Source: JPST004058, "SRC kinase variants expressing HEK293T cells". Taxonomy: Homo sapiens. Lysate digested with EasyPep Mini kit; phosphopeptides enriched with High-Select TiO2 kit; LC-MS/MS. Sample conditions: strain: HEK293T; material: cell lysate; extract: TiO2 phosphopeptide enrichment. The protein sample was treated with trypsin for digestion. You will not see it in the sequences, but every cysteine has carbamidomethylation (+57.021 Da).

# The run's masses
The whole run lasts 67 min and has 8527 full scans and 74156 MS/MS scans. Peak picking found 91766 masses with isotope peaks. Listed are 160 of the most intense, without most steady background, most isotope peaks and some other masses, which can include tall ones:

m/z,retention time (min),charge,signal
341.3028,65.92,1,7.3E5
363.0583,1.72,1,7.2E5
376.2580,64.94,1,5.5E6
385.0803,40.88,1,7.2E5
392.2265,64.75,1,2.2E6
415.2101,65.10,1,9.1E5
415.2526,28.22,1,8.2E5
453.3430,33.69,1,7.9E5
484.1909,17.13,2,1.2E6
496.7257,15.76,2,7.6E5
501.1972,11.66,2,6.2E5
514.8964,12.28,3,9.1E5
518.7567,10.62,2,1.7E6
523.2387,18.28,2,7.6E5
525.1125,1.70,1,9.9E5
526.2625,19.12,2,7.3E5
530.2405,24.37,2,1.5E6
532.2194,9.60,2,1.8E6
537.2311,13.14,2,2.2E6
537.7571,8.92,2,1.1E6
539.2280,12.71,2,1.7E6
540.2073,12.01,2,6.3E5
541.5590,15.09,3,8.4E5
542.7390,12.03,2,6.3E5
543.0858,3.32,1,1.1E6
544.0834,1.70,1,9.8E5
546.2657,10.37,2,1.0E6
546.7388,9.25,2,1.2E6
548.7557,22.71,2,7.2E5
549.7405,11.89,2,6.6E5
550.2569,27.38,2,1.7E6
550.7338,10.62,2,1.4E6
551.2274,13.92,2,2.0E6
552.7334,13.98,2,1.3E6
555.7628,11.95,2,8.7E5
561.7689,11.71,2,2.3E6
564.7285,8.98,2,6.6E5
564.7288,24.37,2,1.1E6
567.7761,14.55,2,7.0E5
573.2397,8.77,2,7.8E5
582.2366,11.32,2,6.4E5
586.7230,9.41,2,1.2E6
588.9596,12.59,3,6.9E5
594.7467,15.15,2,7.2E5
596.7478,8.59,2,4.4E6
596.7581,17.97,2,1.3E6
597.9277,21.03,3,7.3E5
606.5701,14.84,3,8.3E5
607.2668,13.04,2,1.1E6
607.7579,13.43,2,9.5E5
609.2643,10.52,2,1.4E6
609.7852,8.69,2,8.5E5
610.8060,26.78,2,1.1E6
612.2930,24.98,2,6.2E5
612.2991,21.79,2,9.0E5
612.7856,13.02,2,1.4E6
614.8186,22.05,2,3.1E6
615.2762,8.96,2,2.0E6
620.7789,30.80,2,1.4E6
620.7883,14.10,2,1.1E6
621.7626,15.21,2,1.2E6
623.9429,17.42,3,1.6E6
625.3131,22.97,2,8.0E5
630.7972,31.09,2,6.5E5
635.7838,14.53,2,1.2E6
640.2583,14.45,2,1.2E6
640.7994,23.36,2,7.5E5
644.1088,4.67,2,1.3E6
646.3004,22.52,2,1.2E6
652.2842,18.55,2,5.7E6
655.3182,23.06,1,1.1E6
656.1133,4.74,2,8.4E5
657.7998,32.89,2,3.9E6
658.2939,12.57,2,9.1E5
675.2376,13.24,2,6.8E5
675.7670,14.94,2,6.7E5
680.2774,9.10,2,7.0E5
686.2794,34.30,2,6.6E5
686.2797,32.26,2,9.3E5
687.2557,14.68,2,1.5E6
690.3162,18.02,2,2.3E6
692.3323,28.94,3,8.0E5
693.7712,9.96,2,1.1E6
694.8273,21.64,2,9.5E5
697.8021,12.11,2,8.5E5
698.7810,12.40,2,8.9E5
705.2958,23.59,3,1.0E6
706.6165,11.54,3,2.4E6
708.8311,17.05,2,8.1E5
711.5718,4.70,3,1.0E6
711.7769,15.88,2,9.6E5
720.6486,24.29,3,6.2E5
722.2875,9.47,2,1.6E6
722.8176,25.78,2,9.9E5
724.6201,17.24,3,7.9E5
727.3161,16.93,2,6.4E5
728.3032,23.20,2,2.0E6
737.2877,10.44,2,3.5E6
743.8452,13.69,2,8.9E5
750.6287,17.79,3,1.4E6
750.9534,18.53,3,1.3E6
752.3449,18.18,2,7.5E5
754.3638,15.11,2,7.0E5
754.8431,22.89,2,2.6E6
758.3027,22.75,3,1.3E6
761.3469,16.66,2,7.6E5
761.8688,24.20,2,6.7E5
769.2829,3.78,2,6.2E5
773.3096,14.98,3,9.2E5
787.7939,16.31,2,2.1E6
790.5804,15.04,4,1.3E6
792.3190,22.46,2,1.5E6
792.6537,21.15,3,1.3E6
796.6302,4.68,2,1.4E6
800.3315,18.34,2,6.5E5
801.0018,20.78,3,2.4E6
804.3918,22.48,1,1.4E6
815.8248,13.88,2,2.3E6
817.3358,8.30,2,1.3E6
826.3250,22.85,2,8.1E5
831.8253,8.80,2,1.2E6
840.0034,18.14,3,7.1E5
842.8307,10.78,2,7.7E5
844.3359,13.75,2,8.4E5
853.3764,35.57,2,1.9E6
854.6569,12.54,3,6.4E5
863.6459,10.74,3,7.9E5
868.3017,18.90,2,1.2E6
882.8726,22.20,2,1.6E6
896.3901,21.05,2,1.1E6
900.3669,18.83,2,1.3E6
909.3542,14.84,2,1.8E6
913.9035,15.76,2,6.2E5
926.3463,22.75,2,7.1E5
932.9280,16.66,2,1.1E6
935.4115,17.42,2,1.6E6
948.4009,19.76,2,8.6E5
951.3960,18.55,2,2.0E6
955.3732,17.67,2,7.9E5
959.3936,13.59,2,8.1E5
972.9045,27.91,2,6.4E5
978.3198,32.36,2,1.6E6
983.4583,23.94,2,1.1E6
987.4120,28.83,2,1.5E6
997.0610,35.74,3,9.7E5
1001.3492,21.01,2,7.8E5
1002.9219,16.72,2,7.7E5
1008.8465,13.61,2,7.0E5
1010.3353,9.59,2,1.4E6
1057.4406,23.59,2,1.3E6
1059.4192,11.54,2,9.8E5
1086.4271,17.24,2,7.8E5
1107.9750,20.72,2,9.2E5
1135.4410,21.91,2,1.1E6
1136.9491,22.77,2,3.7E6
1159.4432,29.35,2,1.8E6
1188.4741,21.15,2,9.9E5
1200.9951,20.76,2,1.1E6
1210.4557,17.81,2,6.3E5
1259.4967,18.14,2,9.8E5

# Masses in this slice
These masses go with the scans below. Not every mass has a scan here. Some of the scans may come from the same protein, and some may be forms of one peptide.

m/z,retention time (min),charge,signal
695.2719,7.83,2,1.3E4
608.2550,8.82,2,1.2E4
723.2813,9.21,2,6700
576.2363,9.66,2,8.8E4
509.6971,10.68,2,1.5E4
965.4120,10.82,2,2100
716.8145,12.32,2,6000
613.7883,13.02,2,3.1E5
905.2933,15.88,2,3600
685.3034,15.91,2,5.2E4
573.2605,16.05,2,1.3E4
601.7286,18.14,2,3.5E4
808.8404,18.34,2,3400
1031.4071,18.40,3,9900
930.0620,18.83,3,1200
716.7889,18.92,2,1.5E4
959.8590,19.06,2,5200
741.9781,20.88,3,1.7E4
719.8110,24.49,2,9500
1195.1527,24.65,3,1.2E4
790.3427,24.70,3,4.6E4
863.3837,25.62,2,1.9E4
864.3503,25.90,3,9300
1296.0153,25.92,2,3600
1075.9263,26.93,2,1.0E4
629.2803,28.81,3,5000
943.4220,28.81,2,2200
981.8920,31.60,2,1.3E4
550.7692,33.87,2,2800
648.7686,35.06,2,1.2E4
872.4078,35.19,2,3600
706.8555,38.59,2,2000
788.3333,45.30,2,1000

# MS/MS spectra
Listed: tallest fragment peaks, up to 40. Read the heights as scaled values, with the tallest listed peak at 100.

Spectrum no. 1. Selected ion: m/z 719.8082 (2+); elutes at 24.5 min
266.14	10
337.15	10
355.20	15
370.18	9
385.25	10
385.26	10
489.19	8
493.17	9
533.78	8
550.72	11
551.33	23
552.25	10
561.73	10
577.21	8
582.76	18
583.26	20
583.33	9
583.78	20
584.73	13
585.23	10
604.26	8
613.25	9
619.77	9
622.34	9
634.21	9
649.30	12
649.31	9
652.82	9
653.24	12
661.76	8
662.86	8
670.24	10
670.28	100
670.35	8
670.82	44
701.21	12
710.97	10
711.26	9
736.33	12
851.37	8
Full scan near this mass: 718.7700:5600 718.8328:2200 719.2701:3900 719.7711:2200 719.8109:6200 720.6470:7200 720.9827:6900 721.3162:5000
Proposed peptide: SSTPLHS(+79.97)PS(+79.97)PIR
Reliability: toss-up, 60%
Close rivals: SST(+79.97)PLHSPS(+79.97)PIR - long shot, 20%
Peak annotations, assuming the first:
- y3, 385.26
- y4, 552.25
- y5, 649.31
- y5-H3PO4, 551.33
- y10-H3PO4²⁺, 583.78
- precursor-H3PO4²⁺, 670.82

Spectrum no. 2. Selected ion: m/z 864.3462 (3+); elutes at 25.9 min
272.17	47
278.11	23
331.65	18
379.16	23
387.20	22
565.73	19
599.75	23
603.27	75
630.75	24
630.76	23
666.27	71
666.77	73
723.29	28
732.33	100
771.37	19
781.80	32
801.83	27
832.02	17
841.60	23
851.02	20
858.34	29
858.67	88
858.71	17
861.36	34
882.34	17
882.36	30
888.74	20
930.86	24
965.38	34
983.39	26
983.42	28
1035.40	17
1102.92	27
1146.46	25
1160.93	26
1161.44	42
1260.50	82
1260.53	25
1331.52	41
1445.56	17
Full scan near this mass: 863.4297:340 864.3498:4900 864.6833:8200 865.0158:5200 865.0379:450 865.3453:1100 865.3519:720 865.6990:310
Proposed peptide: RVS(+79.97)VCAETYNPDEEEEDTDPR
Reliability: very likely, 95%
Peak annotations:
- y2, 272.17
- y3, 387.20
- y5, 603.27
- y6, 732.33
- y7, 861.36
- y11, 1331.52
- y11²⁺, 666.27
- y12, 1445.56
- y12²⁺, 723.29
- y17²⁺, 1035.40
- b7, 882.36
- b8, 983.39
- b9, 1146.46
- b10, 1260.50
- b10²⁺, 630.75
- b18²⁺, 1102.92
- b8-H2O, 965.38
- precursor-H2O³⁺, 858.34
- precursor-NH3³⁺, 858.67
- TYN internal, 379.16

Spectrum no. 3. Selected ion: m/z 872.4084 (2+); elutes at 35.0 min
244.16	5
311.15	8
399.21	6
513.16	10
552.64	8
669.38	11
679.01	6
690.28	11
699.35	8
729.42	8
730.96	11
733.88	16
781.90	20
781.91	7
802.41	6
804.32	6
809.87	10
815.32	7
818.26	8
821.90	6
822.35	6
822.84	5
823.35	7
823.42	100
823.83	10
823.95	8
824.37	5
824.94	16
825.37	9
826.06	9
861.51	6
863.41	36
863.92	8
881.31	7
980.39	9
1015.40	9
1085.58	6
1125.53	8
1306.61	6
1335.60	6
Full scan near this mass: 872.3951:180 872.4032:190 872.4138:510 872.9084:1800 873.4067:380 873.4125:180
Proposed peptide: T(+79.97)PENHENLFLQPPK
Reliability: very likely, 90%
Peak annotations:
- y2, 244.16
- y6, 729.42
- y9, 1085.58
- y13²⁺, 781.90
- b8, 1015.40
- b6-H3PO4, 690.28
- b7-H3PO4, 804.32
- precursor-H3PO4²⁺, 823.42
- precursor-H2O²⁺, 863.41

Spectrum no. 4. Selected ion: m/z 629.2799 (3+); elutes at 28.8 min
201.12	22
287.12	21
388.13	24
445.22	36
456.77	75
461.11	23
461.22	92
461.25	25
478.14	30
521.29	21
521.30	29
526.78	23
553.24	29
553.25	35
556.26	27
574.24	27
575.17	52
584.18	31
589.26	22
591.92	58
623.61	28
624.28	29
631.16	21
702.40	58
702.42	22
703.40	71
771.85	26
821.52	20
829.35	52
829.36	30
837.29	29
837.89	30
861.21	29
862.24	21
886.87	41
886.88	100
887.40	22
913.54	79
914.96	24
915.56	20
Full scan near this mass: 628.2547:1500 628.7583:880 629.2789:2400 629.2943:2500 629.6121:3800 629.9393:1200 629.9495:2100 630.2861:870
Proposed peptide: IDDY(+79.97)EEEPILKPGCK
Reliability: near certain, 99%
Peak annotations:
- y4, 461.22
- y6, 702.40
- y8²⁺, 456.77
- y9²⁺, 521.29
- y12²⁺, 771.85
- y13²⁺, 829.36
- y14²⁺, 886.87
- a2, 201.12
- precursor-NH3³⁺, 623.61

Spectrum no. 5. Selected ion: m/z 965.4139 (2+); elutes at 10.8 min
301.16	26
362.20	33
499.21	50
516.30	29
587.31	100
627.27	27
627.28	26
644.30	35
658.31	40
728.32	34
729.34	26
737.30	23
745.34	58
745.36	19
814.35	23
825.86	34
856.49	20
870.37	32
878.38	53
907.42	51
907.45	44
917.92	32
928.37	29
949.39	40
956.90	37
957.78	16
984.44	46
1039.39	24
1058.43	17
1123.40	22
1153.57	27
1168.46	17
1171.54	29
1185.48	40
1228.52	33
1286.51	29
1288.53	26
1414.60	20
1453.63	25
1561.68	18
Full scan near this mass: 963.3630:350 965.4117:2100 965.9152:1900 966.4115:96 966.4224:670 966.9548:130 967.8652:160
Proposed peptide: SSQNVQTQESSS(+79.97)PQSQK
Reliability: toss-up, 45%
Close rivals: SSQNVQTQES(+79.97)SSPQSQK - toss-up, 40%; SSQNVQTQESS(+79.97)SPQSQK - long shot, 15%
Peak annotations, assuming the first:
- y3, 362.20
- y5, 587.31
- y8, 928.37
- y10, 1185.48
- y11, 1286.51
- y12, 1414.60
- y14²⁺, 814.35
- y15²⁺, 878.38
- b6, 644.30
- b7, 745.34
- y9-H2O, 1039.39
- y10-NH3, 1168.46
- b5-NH3, 499.21
- b6-NH3, 627.27
- b7-NH3, 728.32
- b9-H2O, 984.44
- precursor-NH3²⁺, 956.90

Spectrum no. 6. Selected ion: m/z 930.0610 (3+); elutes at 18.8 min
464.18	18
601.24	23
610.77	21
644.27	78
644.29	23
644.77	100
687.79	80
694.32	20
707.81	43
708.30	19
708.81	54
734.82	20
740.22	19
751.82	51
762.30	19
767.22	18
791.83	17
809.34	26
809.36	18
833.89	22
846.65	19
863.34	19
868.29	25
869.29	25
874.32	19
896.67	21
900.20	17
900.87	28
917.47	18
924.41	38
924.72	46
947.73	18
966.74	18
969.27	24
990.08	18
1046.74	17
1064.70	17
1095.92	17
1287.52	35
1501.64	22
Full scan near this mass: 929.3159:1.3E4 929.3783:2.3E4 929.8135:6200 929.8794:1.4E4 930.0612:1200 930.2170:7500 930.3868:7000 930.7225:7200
Proposed peptide: QSHQGQQQSYNQSPY(+79.97)SNYGPPQGK
Reliability: toss-up, 40%
Close rivals: QSHQGQQQSYNQSPYSNY(+79.97)GPPQGK - long shot, 20%
Peak annotations, assuming the first:
- y11²⁺, 644.27
- y12²⁺, 687.79
- y13²⁺, 751.82
- b12²⁺, 707.81
- b13, 1501.64
- b4-NH3, 464.18
- y11²⁺ iso1, 644.77

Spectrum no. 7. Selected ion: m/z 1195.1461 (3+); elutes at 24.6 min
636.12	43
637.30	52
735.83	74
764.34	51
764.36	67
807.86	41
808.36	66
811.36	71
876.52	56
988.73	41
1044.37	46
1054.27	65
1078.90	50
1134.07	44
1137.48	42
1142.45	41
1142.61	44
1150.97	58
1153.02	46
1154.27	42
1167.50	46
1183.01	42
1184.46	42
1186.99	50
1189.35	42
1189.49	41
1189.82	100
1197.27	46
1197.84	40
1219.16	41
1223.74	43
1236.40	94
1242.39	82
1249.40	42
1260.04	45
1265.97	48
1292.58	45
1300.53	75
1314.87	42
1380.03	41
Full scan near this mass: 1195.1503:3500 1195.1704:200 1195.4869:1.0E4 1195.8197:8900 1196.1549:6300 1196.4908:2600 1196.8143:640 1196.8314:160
Proposed peptide: QGGY(+79.97)SQSNYNSPGSGQNYSGPPSSYQSSQGGYGR
Reliability: long shot, 30%
Close rivals: QGGYSQSNY(+79.97)NSPGSGQNYSGPPSSYQSSQGGYGR - long shot, 25%
Peak annotations, assuming the first:
- y6, 637.30
- y8, 811.36
- y14²⁺, 735.83
- y15²⁺, 764.34
- y16²⁺, 807.86
- y25²⁺, 1260.04
- b11-NH3, 1249.40
- y16²⁺ iso1, 808.36

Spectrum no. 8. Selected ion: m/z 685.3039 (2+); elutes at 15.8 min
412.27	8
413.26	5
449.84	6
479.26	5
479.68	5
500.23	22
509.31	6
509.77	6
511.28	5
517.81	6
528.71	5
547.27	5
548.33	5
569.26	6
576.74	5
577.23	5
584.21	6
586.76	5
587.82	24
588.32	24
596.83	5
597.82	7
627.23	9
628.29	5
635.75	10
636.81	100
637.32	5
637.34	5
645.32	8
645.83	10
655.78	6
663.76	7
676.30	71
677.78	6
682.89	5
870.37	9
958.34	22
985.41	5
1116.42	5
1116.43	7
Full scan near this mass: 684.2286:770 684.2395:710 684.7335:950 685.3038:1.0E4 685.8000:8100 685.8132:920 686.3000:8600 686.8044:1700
Proposed peptide: RPMDGTY(+79.97)GPPAK
Reliability: very likely, 85%
Peak annotations:
- y8, 870.37
- y9, 985.41
- y10, 1116.43
- b4, 500.23
- b8, 958.34
- b8²⁺, 479.68
- precursor-H2O²⁺, 676.30

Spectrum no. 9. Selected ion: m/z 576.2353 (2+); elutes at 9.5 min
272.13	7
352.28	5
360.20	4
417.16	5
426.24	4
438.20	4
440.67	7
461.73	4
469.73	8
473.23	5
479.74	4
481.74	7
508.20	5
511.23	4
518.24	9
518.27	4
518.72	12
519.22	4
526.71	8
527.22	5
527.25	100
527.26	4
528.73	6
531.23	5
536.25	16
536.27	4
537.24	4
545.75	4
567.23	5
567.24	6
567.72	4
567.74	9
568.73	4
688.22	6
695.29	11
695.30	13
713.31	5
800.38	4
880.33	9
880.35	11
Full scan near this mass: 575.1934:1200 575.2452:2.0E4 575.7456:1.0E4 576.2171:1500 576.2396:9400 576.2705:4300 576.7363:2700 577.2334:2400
Proposed peptide: DRPPCSPS(+79.97)R
Reliability: toss-up, 50%
Close rivals: DRPPCS(+79.97)PSR - toss-up, 40%
Peak annotations, assuming the first:
- y7, 880.33
- y7²⁺, 440.67
- y8²⁺, 518.72
- b2, 272.13
- b6, 713.31
- y8-H3PO4²⁺, 469.73
- b6-H2O, 695.29
- precursor-H3PO4²⁺, 527.25
- precursor-H2O²⁺, 567.23
- precursor-NH3²⁺, 567.72

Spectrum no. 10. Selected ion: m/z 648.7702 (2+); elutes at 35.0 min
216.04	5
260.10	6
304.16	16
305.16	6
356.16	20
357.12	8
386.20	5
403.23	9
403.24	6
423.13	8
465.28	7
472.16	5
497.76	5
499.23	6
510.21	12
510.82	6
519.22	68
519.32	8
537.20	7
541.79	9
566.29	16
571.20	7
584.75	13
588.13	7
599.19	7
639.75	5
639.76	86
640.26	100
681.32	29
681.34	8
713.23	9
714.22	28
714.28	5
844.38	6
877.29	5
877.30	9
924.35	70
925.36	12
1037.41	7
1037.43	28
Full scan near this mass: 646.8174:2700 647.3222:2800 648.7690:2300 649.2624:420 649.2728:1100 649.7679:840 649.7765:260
Proposed peptide: QMLY(+79.97)DYVER
Reliability: near certain, 99%
Peak annotations:
- y2, 304.16
- y3, 403.23
- y4, 566.29
- y5, 681.32
- y6, 924.35
- y7, 1037.43
- y7²⁺, 519.22
- b2, 260.10
- y3-NH3, 386.20
- y7-H2O²⁺, 510.21
- b3-NH3, 356.16
- b4-NH3, 599.19
- b5-H2O, 713.23
- b5-NH3, 714.22
- b6-NH3, 877.29
- precursor-H2O²⁺, 639.76
- precursor-NH3²⁺, 640.26
- LY(+79.97) internal, 357.12

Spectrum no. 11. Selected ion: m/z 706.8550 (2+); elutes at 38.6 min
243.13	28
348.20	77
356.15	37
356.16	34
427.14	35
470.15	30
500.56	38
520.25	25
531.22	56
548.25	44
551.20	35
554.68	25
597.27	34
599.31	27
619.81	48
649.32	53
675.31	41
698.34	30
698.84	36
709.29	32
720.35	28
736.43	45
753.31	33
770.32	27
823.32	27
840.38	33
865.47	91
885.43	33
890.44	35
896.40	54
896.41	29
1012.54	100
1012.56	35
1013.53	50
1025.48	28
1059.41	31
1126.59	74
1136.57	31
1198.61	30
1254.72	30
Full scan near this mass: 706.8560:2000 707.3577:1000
Proposed peptide: no peptide assigned

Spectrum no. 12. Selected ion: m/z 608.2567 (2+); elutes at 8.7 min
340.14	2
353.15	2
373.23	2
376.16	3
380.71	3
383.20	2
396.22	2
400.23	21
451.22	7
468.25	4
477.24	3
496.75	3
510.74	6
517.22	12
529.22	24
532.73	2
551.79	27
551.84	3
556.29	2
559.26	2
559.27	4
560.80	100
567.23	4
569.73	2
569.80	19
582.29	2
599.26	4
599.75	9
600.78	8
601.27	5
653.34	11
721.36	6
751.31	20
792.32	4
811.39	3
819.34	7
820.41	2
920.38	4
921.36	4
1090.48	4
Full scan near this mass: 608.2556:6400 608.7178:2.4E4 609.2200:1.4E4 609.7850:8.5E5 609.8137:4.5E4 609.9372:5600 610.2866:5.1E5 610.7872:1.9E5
Proposed peptide: SAHGATVY(+79.97)SDK
Reliability: likely, 75%
Close rivals: SAHGATVYS(+79.97)DK - long shot, 10%
Peak annotations, assuming the first:
- y6, 792.32
- y8, 920.38
- y9²⁺, 529.22
- b4, 353.15
- precursor-H3PO4²⁺, 559.27
- precursor-H2O²⁺, 599.26
- precursor-NH3²⁺, 599.75

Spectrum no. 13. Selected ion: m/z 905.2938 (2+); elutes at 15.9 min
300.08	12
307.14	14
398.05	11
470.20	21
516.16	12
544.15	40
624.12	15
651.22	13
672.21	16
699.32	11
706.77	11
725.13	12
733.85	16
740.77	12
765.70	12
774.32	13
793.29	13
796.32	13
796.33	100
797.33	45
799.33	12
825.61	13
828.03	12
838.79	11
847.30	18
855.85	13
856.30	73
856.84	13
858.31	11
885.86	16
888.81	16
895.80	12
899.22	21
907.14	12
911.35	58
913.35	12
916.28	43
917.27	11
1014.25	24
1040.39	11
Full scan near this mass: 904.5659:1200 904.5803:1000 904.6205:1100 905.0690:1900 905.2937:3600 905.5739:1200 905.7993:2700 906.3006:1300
Proposed peptide: S(+79.97)DDDEQEDPNDYCK
Reliability: near certain, 99%
Peak annotations:
- y2, 307.14
- y3, 470.20
- y6, 796.33
- y7, 911.35
- y8, 1040.39
- y11²⁺, 706.77
- b3, 398.05
- b7, 899.22
- b8, 1014.25
- b3-H3PO4, 300.08
- b5-H3PO4, 544.15
- b5-H2O, 624.12
- b6-H3PO4, 672.21
- b8-H3PO4, 916.28
- precursor-H3PO4²⁺, 856.30

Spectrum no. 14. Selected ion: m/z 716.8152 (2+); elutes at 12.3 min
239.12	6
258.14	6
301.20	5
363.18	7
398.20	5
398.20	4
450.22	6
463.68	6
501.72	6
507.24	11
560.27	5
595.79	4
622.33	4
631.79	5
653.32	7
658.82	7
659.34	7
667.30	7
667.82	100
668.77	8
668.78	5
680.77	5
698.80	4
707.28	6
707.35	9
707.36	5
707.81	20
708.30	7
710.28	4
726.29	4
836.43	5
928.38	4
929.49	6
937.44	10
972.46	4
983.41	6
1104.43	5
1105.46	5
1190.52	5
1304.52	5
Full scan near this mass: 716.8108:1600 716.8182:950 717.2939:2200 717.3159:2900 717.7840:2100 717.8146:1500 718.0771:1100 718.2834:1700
Proposed peptide: KAES(+79.97)TESIGSSEK
Reliability: very likely, 95%
Peak annotations:
- y3, 363.18
- y4, 450.22
- y5, 507.24
- y7, 707.36
- y9, 937.44
- y10, 1104.43
- y12, 1304.52
- b9, 983.41
- b4-H3PO4, 398.20
- b10-H3PO4, 972.46
- precursor-H3PO4²⁺, 667.82
- precursor-H2O²⁺, 707.81
- precursor-NH3²⁺, 708.30

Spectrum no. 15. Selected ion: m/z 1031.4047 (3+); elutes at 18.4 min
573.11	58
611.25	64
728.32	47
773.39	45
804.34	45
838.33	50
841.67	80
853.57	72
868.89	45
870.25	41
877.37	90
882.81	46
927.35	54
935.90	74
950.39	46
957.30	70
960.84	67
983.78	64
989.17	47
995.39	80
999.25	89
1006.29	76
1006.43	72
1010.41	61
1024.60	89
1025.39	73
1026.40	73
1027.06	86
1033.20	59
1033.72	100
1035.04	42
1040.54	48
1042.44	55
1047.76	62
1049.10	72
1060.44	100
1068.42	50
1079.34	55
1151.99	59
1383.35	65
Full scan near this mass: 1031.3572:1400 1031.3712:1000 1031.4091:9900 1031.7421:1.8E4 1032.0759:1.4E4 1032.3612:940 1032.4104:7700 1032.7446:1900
Proposed peptide: SGGNSY(+79.97)GSGGASYNPGSHGGYGGGSGGGSSYQGK
Reliability: toss-up, 50%
Peak annotations:
- y20²⁺, 877.37
- y26²⁺, 1151.99
- b22²⁺, 1026.40
- b11-H2O, 957.30
- precursor-H2O³⁺, 1025.39

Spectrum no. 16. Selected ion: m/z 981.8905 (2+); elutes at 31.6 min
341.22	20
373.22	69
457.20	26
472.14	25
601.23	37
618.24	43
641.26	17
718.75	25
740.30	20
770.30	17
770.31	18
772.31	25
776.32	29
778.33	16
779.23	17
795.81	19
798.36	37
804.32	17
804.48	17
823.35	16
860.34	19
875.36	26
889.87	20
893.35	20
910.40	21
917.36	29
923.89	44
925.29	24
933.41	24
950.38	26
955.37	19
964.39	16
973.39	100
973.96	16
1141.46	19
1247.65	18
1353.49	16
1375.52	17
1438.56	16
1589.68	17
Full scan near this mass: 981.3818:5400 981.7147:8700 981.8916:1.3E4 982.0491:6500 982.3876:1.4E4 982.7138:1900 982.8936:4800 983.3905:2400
Proposed peptide: EPFEDGFANGEEST(+79.97)PTR
Reliability: likely, 70%
Close rivals: EPFEDGFANGEES(+79.97)TPTR - long shot, 20%
Peak annotations, assuming the first:
- y3, 373.22
- y5, 641.26
- y6, 770.30
- y16²⁺, 917.36
- b5, 618.24
- b8, 893.35
- b7-H2O, 804.32
- b8-H2O, 875.36

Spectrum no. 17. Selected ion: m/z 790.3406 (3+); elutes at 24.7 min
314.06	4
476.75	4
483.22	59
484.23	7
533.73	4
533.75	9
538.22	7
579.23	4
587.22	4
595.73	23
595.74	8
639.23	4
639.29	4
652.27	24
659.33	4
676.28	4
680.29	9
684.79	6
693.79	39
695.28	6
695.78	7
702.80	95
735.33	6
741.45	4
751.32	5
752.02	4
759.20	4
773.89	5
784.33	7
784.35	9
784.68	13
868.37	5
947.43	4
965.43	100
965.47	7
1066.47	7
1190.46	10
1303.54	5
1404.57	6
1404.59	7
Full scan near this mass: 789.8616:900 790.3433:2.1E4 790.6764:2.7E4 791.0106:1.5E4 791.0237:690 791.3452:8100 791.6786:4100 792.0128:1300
Proposed peptide: DNEEREQSSDLTPSGDVS(+79.97)PVK
Reliability: very likely, 85%
Peak annotations:
- y8, 868.37
- y9, 965.43
- y9²⁺, 483.22
- y10, 1066.47
- y10²⁺, 533.73
- b9²⁺, 538.22
- b10, 1190.46
- b10²⁺, 595.73
- b11, 1303.54
- b11²⁺, 652.27
- b12, 1404.59
- b12²⁺, 702.80
- b13²⁺, 751.32
- y9-H2O, 947.43
- y12-NH3²⁺, 639.29
- b10-NH3²⁺, 587.22
- b12-H2O²⁺, 693.79
- precursor-H2O³⁺, 784.33
- precursor-NH3³⁺, 784.68

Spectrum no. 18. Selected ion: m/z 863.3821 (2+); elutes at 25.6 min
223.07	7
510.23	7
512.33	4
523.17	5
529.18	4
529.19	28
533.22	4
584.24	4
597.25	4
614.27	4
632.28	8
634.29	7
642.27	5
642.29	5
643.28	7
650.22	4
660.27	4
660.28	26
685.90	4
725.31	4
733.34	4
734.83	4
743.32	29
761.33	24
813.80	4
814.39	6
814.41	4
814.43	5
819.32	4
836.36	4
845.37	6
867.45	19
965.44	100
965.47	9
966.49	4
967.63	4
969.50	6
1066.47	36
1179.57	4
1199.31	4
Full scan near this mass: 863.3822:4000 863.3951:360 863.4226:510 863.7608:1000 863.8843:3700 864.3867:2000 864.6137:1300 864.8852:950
Against scan 17, this peptide measures about 643.25 Da lighter. The peaks in common include scan 17's y9 and y10. Moved by the same mass: scan 17's b11 to 660.28 (b6 here), b12 to 761.33 (b7 here).
Proposed peptide: EQSSDLTPSGDVS(+79.97)PVK
Reliability: very likely, 90%
Peak annotations:
- y4, 510.23
- y9, 965.44
- y10, 1066.47
- y11, 1179.57
- y14²⁺, 734.83
- b6, 660.28
- b7, 761.33
- y9-H3PO4, 867.45
- b5-H2O, 529.19
- b6-H2O, 642.27
- b7-H2O, 743.32
- a6, 632.28
- a7, 733.34
- precursor-H3PO4²⁺, 814.39

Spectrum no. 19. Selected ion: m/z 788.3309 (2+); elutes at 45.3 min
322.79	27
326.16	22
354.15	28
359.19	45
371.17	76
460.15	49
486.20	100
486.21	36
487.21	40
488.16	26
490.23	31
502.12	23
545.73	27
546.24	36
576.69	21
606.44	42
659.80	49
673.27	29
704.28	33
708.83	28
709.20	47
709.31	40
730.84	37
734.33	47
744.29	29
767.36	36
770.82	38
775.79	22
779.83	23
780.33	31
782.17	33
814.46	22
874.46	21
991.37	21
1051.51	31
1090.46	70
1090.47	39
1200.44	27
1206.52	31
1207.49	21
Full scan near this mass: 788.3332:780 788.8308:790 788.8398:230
Proposed peptide: CPLDPY(+79.97)FIMPDK
Reliability: very likely, 90%
Peak annotations:
- y3, 359.19
- y4, 490.23
- y8, 1090.47
- y8²⁺, 545.73
- y10²⁺, 659.80
- b3, 371.17
- b4, 486.20
- precursor-NH3²⁺, 779.83
- PY(+79.97)F internal, 488.16
- precursor-NH3²⁺ iso1, 780.33

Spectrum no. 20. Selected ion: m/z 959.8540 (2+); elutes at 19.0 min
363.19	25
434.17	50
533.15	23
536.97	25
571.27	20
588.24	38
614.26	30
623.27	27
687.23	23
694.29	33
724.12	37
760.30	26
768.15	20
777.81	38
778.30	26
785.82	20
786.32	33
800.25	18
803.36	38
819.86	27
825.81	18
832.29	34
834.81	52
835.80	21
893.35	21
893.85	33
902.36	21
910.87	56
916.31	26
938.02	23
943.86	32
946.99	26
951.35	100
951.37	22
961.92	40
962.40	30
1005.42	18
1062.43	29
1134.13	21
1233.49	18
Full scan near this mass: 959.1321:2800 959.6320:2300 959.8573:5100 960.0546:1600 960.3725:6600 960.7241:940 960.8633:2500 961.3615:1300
Proposed peptide: SYNS(+79.97)PGGGGGSDYNYESK
Reliability: very likely, 90%
Peak annotations:
- y3, 363.19
- y6, 803.36
- y8, 1005.42
- y9, 1062.43
- y12, 1233.49
- y14²⁺, 694.29
- y16²⁺, 834.81
- b8, 800.25
- y5-NH3, 623.27
- y6-NH3, 786.32
- y16-H3PO4²⁺, 785.82
- y16-H2O²⁺, 825.81
- b4-H3PO4, 434.17
- b6-H3PO4, 588.24
- precursor-H3PO4²⁺, 910.87
- precursor-NH3²⁺, 951.35

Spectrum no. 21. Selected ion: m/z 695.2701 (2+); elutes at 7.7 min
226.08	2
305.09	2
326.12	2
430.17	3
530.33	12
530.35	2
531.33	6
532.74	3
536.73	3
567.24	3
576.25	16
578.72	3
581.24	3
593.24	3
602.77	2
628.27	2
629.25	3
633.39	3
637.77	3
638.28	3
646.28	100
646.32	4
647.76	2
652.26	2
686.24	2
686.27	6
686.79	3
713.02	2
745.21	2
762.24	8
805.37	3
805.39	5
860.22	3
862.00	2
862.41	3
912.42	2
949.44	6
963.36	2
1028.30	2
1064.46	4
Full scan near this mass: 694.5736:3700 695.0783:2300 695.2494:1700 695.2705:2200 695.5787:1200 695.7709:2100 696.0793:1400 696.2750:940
Proposed peptide: S(+79.97)ASDSGCDPASKK
Reliability: toss-up, 60%
Close rivals: SAS(+79.97)DSGCDPASKK - long shot, 35%
Peak annotations, assuming the first:
- y5, 530.33
- y7, 805.39
- y8, 862.41
- y9, 949.44
- y10, 1064.46
- y10²⁺, 532.74
- y11²⁺, 576.25
- b8, 860.22
- b10, 1028.30
- y11-H2O²⁺, 567.24
- y12-H2O²⁺, 602.77
- b8-H3PO4, 762.24
- precursor-H3PO4²⁺, 646.28
- precursor-H2O²⁺, 686.27

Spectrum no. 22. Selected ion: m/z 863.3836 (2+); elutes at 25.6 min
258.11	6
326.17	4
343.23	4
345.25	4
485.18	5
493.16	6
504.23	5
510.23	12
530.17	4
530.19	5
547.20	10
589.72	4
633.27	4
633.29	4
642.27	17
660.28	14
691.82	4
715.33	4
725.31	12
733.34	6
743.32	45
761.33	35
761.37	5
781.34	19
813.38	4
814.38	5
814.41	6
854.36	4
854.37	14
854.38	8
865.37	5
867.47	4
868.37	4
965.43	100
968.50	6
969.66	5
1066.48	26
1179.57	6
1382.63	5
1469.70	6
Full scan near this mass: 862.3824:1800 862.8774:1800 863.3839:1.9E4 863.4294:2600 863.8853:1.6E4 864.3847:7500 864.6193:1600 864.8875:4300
The same precursor as scan 18 and at about the same time. Shared peaks include that scan's b6, b7, y4, y9, y10 and y11.
Proposed peptide: EQSSDLTPSGDVS(+79.97)PVK
Reliability: near certain, 99%
Peak annotations:
- y3, 343.23
- y4, 510.23
- y7, 781.34
- y8, 868.37
- y9, 965.43
- y10, 1066.48
- y11, 1179.57
- b2, 258.11
- b5, 547.20
- b6, 660.28
- b7, 761.33
- y9-H3PO4, 867.47
- y10-H3PO4, 968.50
- b5-NH3, 530.17
- b6-H2O, 642.27
- b7-H2O, 743.32
- a7, 733.34
- precursor-H3PO4²⁺, 814.38
- precursor-H2O²⁺, 854.38

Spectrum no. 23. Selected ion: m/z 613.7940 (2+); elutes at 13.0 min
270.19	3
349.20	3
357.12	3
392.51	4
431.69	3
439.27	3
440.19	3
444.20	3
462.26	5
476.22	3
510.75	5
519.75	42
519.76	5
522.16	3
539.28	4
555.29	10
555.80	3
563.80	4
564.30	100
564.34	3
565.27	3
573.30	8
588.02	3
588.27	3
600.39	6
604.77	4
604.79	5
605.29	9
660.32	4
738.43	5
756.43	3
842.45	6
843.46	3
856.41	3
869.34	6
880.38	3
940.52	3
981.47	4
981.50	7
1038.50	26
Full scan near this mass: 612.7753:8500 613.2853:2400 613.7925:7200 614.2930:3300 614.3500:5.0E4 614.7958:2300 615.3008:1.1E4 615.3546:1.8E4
Proposed peptide: STPSSS(+79.97)PSLRK
Reliability: toss-up, 40%
Close rivals: STPSS(+79.97)SPSLRK - long shot, 35%; STPS(+79.97)SSPSLRK - long shot, 10%
Peak annotations, assuming the first:
- y5, 600.39
- y9, 1038.50
- y9²⁺, 519.75
- y7-H3PO4, 756.43
- y8-H3PO4, 843.46
- y9-H3PO4, 940.52
- y9-H2O²⁺, 510.75
- precursor-H2O²⁺, 604.79
- precursor-NH3²⁺, 605.29

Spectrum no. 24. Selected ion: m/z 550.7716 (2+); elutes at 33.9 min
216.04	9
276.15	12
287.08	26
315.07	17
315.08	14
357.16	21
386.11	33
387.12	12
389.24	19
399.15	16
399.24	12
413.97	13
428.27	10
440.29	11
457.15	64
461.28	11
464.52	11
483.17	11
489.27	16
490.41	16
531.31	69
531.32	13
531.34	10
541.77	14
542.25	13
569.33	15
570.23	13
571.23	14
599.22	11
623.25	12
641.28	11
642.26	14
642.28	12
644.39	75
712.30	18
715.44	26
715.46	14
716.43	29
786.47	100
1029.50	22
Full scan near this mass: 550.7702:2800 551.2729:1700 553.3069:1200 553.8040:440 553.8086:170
Proposed peptide: AY(+79.97)AALAALEK
Reliability: near certain, 99%
Peak annotations:
- y2, 276.15
- y3, 389.24
- y5, 531.31
- y6, 644.39
- y7, 715.44
- y8, 786.47
- y9, 1029.50
- b3, 386.11
- b4, 457.15
- b5, 570.23
- b6, 641.28
- b7, 712.30
- b6-H2O, 623.25
- a2, 287.08
- precursor-H2O²⁺, 541.77
- precursor-NH3²⁺, 542.25
- immonium Y(ph), 216.04

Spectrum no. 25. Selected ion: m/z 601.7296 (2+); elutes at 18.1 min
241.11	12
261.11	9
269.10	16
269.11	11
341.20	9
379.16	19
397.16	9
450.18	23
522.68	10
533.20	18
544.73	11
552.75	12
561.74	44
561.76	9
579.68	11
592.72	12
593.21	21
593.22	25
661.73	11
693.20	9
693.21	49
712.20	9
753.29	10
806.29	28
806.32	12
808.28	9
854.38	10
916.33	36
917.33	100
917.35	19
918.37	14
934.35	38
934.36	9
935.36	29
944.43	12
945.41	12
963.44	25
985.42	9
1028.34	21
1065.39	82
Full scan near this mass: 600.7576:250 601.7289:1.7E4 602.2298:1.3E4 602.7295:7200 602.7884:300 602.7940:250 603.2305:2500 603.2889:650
Proposed peptide: HMQLY(+79.97)CDR
Reliability: near certain, 99%
Peak annotations:
- y3, 450.18
- y4, 693.21
- y5, 806.29
- y6, 934.35
- y7, 1065.39
- y7²⁺, 533.20
- b2, 269.10
- b3, 397.16
- b5, 753.29
- b7, 1028.34
- y6-H2O, 916.33
- y6-NH3, 917.33
- b3-H2O, 379.16
- a2, 241.11
- precursor-H3PO4²⁺, 552.75
- precursor-H2O²⁺, 592.72
- precursor-NH3²⁺, 593.21

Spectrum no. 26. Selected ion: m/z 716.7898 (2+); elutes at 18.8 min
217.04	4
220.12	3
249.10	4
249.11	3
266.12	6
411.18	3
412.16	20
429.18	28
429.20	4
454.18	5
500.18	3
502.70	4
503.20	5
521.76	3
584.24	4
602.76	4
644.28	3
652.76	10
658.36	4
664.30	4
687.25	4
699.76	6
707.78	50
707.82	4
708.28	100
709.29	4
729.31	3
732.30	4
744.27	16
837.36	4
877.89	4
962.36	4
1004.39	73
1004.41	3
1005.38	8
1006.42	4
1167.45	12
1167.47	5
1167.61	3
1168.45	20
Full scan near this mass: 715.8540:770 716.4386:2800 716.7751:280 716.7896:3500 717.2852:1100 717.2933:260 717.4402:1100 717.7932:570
Proposed peptide: QHYPYGGPY(+79.97)DR
Reliability: near certain, 98%
Peak annotations:
- y5, 687.25
- y6, 744.27
- y8, 1004.39
- y8²⁺, 502.70
- y9, 1167.45
- y10²⁺, 652.76
- b2, 266.12
- b3, 429.18
- b2-NH3, 249.10
- b3-H2O, 411.18
- b3-NH3, 412.16
- precursor-H2O²⁺, 707.78
- precursor-NH3²⁺, 708.28

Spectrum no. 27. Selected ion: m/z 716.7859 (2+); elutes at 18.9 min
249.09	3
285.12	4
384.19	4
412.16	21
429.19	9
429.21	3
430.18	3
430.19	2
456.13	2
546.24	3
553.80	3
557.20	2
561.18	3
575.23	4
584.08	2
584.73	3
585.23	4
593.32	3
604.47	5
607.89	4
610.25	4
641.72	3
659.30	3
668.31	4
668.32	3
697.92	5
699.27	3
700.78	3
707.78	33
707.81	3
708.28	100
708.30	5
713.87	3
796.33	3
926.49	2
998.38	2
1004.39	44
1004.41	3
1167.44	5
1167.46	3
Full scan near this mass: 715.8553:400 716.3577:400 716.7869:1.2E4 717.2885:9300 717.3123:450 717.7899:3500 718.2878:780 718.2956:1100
Proposed peptide: QHYPY(+79.97)GGPYDR
Reliability: long shot, 35%
Close rivals: QHYPYGGPY(+79.97)DR - long shot, 25%
Peak annotations, assuming the first:
- y8, 1004.39
- y9, 1167.46
- b3, 429.19
- y9-H2O²⁺, 575.23
- b2-NH3, 249.09
- b3-NH3, 412.16
- precursor-H2O²⁺, 707.78
- precursor-NH3²⁺, 708.28
- YPY(+79.97)G internal, 561.18

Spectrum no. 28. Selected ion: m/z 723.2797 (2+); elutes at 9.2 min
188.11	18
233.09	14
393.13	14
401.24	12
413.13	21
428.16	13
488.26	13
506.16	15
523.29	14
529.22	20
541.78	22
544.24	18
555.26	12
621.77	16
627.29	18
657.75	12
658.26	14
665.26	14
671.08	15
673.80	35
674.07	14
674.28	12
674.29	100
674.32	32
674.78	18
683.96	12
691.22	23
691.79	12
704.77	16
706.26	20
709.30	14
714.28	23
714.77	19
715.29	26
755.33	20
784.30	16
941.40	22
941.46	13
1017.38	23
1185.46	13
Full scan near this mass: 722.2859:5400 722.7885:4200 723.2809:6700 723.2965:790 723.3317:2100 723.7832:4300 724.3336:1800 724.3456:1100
Proposed peptide: MEEDGEEKSPS(+79.97)K
Reliability: long shot, 25%
Close rivals: MEEDGEEKS(+79.97)PSK - long shot, 25%
Peak annotations, assuming the first:
- y6, 755.33
- y8, 941.40
- y10, 1185.46
- y11²⁺, 657.75
- b6, 691.22
- b9-H2O, 1017.38
- a2, 233.09
- precursor-H3PO4²⁺, 674.29
- precursor-H2O²⁺, 714.28
- precursor-NH3²⁺, 714.77
- y11²⁺ iso1, 658.26

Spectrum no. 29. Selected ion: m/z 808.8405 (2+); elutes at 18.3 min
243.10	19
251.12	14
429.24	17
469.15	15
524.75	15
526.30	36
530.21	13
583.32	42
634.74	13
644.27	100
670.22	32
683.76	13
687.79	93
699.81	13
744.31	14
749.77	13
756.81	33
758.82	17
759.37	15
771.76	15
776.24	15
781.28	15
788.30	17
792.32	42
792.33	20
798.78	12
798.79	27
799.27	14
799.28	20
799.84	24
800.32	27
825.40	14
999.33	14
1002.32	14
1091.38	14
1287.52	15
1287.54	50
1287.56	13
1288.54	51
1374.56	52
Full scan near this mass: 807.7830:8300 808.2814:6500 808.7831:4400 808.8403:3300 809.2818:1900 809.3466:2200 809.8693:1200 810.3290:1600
Proposed peptide: NQSPY(+79.97)SNYGPPQGK
Reliability: very likely, 90%
Peak annotations:
- y4, 429.24
- y5, 526.30
- y6, 583.32
- y11, 1287.54
- y11²⁺, 644.27
- y12, 1374.56
- y12²⁺, 687.79
- b5, 670.22
- b9, 1091.38
- precursor-H2O²⁺, 799.84
- precursor-NH3²⁺, 800.32
- y11 iso1, 1288.54

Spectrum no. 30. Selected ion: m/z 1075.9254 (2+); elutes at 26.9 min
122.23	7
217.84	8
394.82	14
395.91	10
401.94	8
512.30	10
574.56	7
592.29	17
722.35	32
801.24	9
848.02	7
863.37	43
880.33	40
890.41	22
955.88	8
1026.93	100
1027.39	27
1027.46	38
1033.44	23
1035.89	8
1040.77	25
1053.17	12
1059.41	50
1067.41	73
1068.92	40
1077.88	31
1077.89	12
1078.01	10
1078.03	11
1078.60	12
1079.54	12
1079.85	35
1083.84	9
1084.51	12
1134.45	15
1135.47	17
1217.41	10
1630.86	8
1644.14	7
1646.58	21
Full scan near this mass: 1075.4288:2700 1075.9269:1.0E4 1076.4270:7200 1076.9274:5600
Proposed peptide: DYLLSES(+79.97)EDEGDNDGERK
Reliability: very likely, 85%
Peak annotations:
- y8, 890.41
- y10, 1134.45
- y14, 1646.58
- y15²⁺, 880.33
- b5, 592.29
- precursor-H3PO4²⁺, 1026.93
- precursor-NH3²⁺, 1067.41

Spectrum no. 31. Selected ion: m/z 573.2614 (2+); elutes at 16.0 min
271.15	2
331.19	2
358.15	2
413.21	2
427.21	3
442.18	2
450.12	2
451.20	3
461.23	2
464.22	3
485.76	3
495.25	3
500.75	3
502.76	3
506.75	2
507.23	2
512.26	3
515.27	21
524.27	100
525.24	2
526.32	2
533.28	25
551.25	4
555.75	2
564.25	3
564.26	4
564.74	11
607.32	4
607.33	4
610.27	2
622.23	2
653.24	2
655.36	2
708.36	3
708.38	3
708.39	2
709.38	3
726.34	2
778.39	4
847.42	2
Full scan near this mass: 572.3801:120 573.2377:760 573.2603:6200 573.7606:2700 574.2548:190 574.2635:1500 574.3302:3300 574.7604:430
Proposed peptide: RNS(+79.97)TTIMSR
Reliability: very likely, 85%
Peak annotations:
- y5, 607.33
- y6, 708.38
- b2, 271.15
- b5-H2O, 622.23
- b6-H3PO4, 655.36
- precursor-H3PO4²⁺, 524.27
- precursor-H2O²⁺, 564.26
- precursor-NH3²⁺, 564.74

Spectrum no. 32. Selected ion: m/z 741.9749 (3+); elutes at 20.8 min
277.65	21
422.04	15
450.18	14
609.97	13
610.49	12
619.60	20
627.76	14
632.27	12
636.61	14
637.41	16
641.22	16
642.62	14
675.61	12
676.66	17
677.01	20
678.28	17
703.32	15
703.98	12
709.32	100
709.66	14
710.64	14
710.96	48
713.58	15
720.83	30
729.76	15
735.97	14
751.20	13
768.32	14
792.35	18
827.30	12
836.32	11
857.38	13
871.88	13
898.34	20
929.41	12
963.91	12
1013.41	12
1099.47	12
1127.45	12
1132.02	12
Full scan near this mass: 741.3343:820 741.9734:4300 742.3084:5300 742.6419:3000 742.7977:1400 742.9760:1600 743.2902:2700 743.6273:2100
Proposed peptide: S(+79.97)LSSGESGPGSPTHSHSLS(+79.97)PR
Reliability: long shot, 15%
Close rivals: SLSS(+79.97)GESGPGSPTHSHSLS(+79.97)PR - long shot, 5%; SLS(+79.97)SGESGPGSPTHSHSLS(+79.97)PR - long shot, 5%; S(+79.97)LSSGESGPGSPTHSHS(+79.97)LSPR - long shot, 5%
Peak annotations, assuming the first:
- y15²⁺, 792.35
- y18³⁺, 619.60
- b6, 641.22
- y19-NH3²⁺, 963.91
- precursor-H3PO4³⁺, 709.32
- precursor-H2O³⁺, 735.97

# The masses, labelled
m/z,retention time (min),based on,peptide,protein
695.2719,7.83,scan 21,S(+79.97)ASDSGCDPASKK (site uncertain),KDM3B
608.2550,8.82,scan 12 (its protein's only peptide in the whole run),SAHGATVY(+79.97)SDK (site uncertain),LZTR1 (rests on one peptide)
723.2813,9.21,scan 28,MEEDGEEKSPS(+79.97)K (only a guess),"ILF3, if the peptide is right"
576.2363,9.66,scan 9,DRPPCSPS(+79.97)R (site uncertain),PTBP3
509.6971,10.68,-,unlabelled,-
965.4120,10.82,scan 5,SSQNVQTQESSS(+79.97)PQSQK (site uncertain),QSER1
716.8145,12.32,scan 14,KAES(+79.97)TESIGSSEK,UPF3B
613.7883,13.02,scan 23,STPSSS(+79.97)PSLRK (site uncertain),GRAMD1A
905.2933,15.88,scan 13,S(+79.97)DDDEQEDPNDYCK,SRPK1
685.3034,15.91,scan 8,RPMDGTY(+79.97)GPPAK,ARID1A
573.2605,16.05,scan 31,RNS(+79.97)TTIMSR,PABIR2
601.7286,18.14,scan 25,HMQLY(+79.97)CDR,MCM5
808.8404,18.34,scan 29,NQSPY(+79.97)SNYGPPQGK,ILF3
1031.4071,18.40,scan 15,SGGNSY(+79.97)GSGGASYNPGSHGGYGGGSGGGSSYQGK (uncertain),"ILF3, if the peptide is right"
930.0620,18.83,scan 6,QSHQGQQQSYNQSPY(+79.97)SNYGPPQGK (only a guess),"ILF3, if the peptide is right"
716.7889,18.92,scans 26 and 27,QHYPYGGPY(+79.97)DR,ARID1A
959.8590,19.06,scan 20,SYNS(+79.97)PGGGGGSDYNYESK,ILF3
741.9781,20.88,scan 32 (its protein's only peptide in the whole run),S(+79.97)LSSGESGPGSPTHSHSLS(+79.97)PR (only a guess),"MAST2, if the peptide is right (rests on one peptide)"
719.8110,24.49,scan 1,SSTPLHS(+79.97)PS(+79.97)PIR (uncertain),"BAG3, if the peptide is right"
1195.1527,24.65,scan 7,QGGY(+79.97)SQSNYNSPGSGQNYSGPPSSYQSSQGGYGR (only a guess),"ILF3, if the peptide is right"
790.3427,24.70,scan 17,DNEEREQSSDLTPSGDVS(+79.97)PVK,DGCR8
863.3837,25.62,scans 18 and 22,EQSSDLTPSGDVS(+79.97)PVK,DGCR8
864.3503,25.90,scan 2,RVS(+79.97)VCAETYNPDEEEEDTDPR,PRKAR2A
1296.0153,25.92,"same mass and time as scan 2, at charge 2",RVS(+79.97)VCAETYNPDEEEEDTDPR,PRKAR2A
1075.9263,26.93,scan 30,DYLLSES(+79.97)EDEGDNDGERK,UTP14A
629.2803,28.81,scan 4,IDDY(+79.97)EEEPILKPGCK,USP34
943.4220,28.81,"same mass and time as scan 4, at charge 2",IDDY(+79.97)EEEPILKPGCK,USP34
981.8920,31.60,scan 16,EPFEDGFANGEEST(+79.97)PTR (site uncertain),SLC12A2
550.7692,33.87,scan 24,AY(+79.97)AALAALEK,ILF3
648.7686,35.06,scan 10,QMLY(+79.97)DYVER,POLD3
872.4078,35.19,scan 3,T(+79.97)PENHENLFLQPPK,KDM3B
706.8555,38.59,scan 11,unlabelled,-
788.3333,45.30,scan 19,CPLDPY(+79.97)FIMPDK,MCM5

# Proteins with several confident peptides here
- Scans 3 and 21: 2 peptides of Lysine-specific demethylase 3B (KDM3B, Q7LBC6). These scans cover residues 289-301 and 614-627 of its 1761 residues.
- Scans 8 and 26: 2 peptides of AT-rich interactive domain-containing protein 1A (ARID1A, O14497). These scans cover residues 1277-1287 and 1371-1382 of its 2285 residues. Scan 27 may belong here too.
- Scans 17, 18 and 22: 2 peptides of Microprocessor complex subunit DGCR8 (DGCR8, Q8WYQ5). These scans cover residues 360-380 of its 773 residues.
- Scans 19 and 25: 2 peptides of DNA replication licensing factor MCM5 (MCM5, P33992). These scans cover residues 207-218 and 244-251 of its 734 residues.
- Scans 20, 24 and 29: 3 peptides of Interleukin enhancer-binding factor 3 (ILF3, Q12906). These scans cover residues 578-587, 760-773 and 789-806 of its 894 residues. Scans 6, 7, 15 and 28 may belong here too.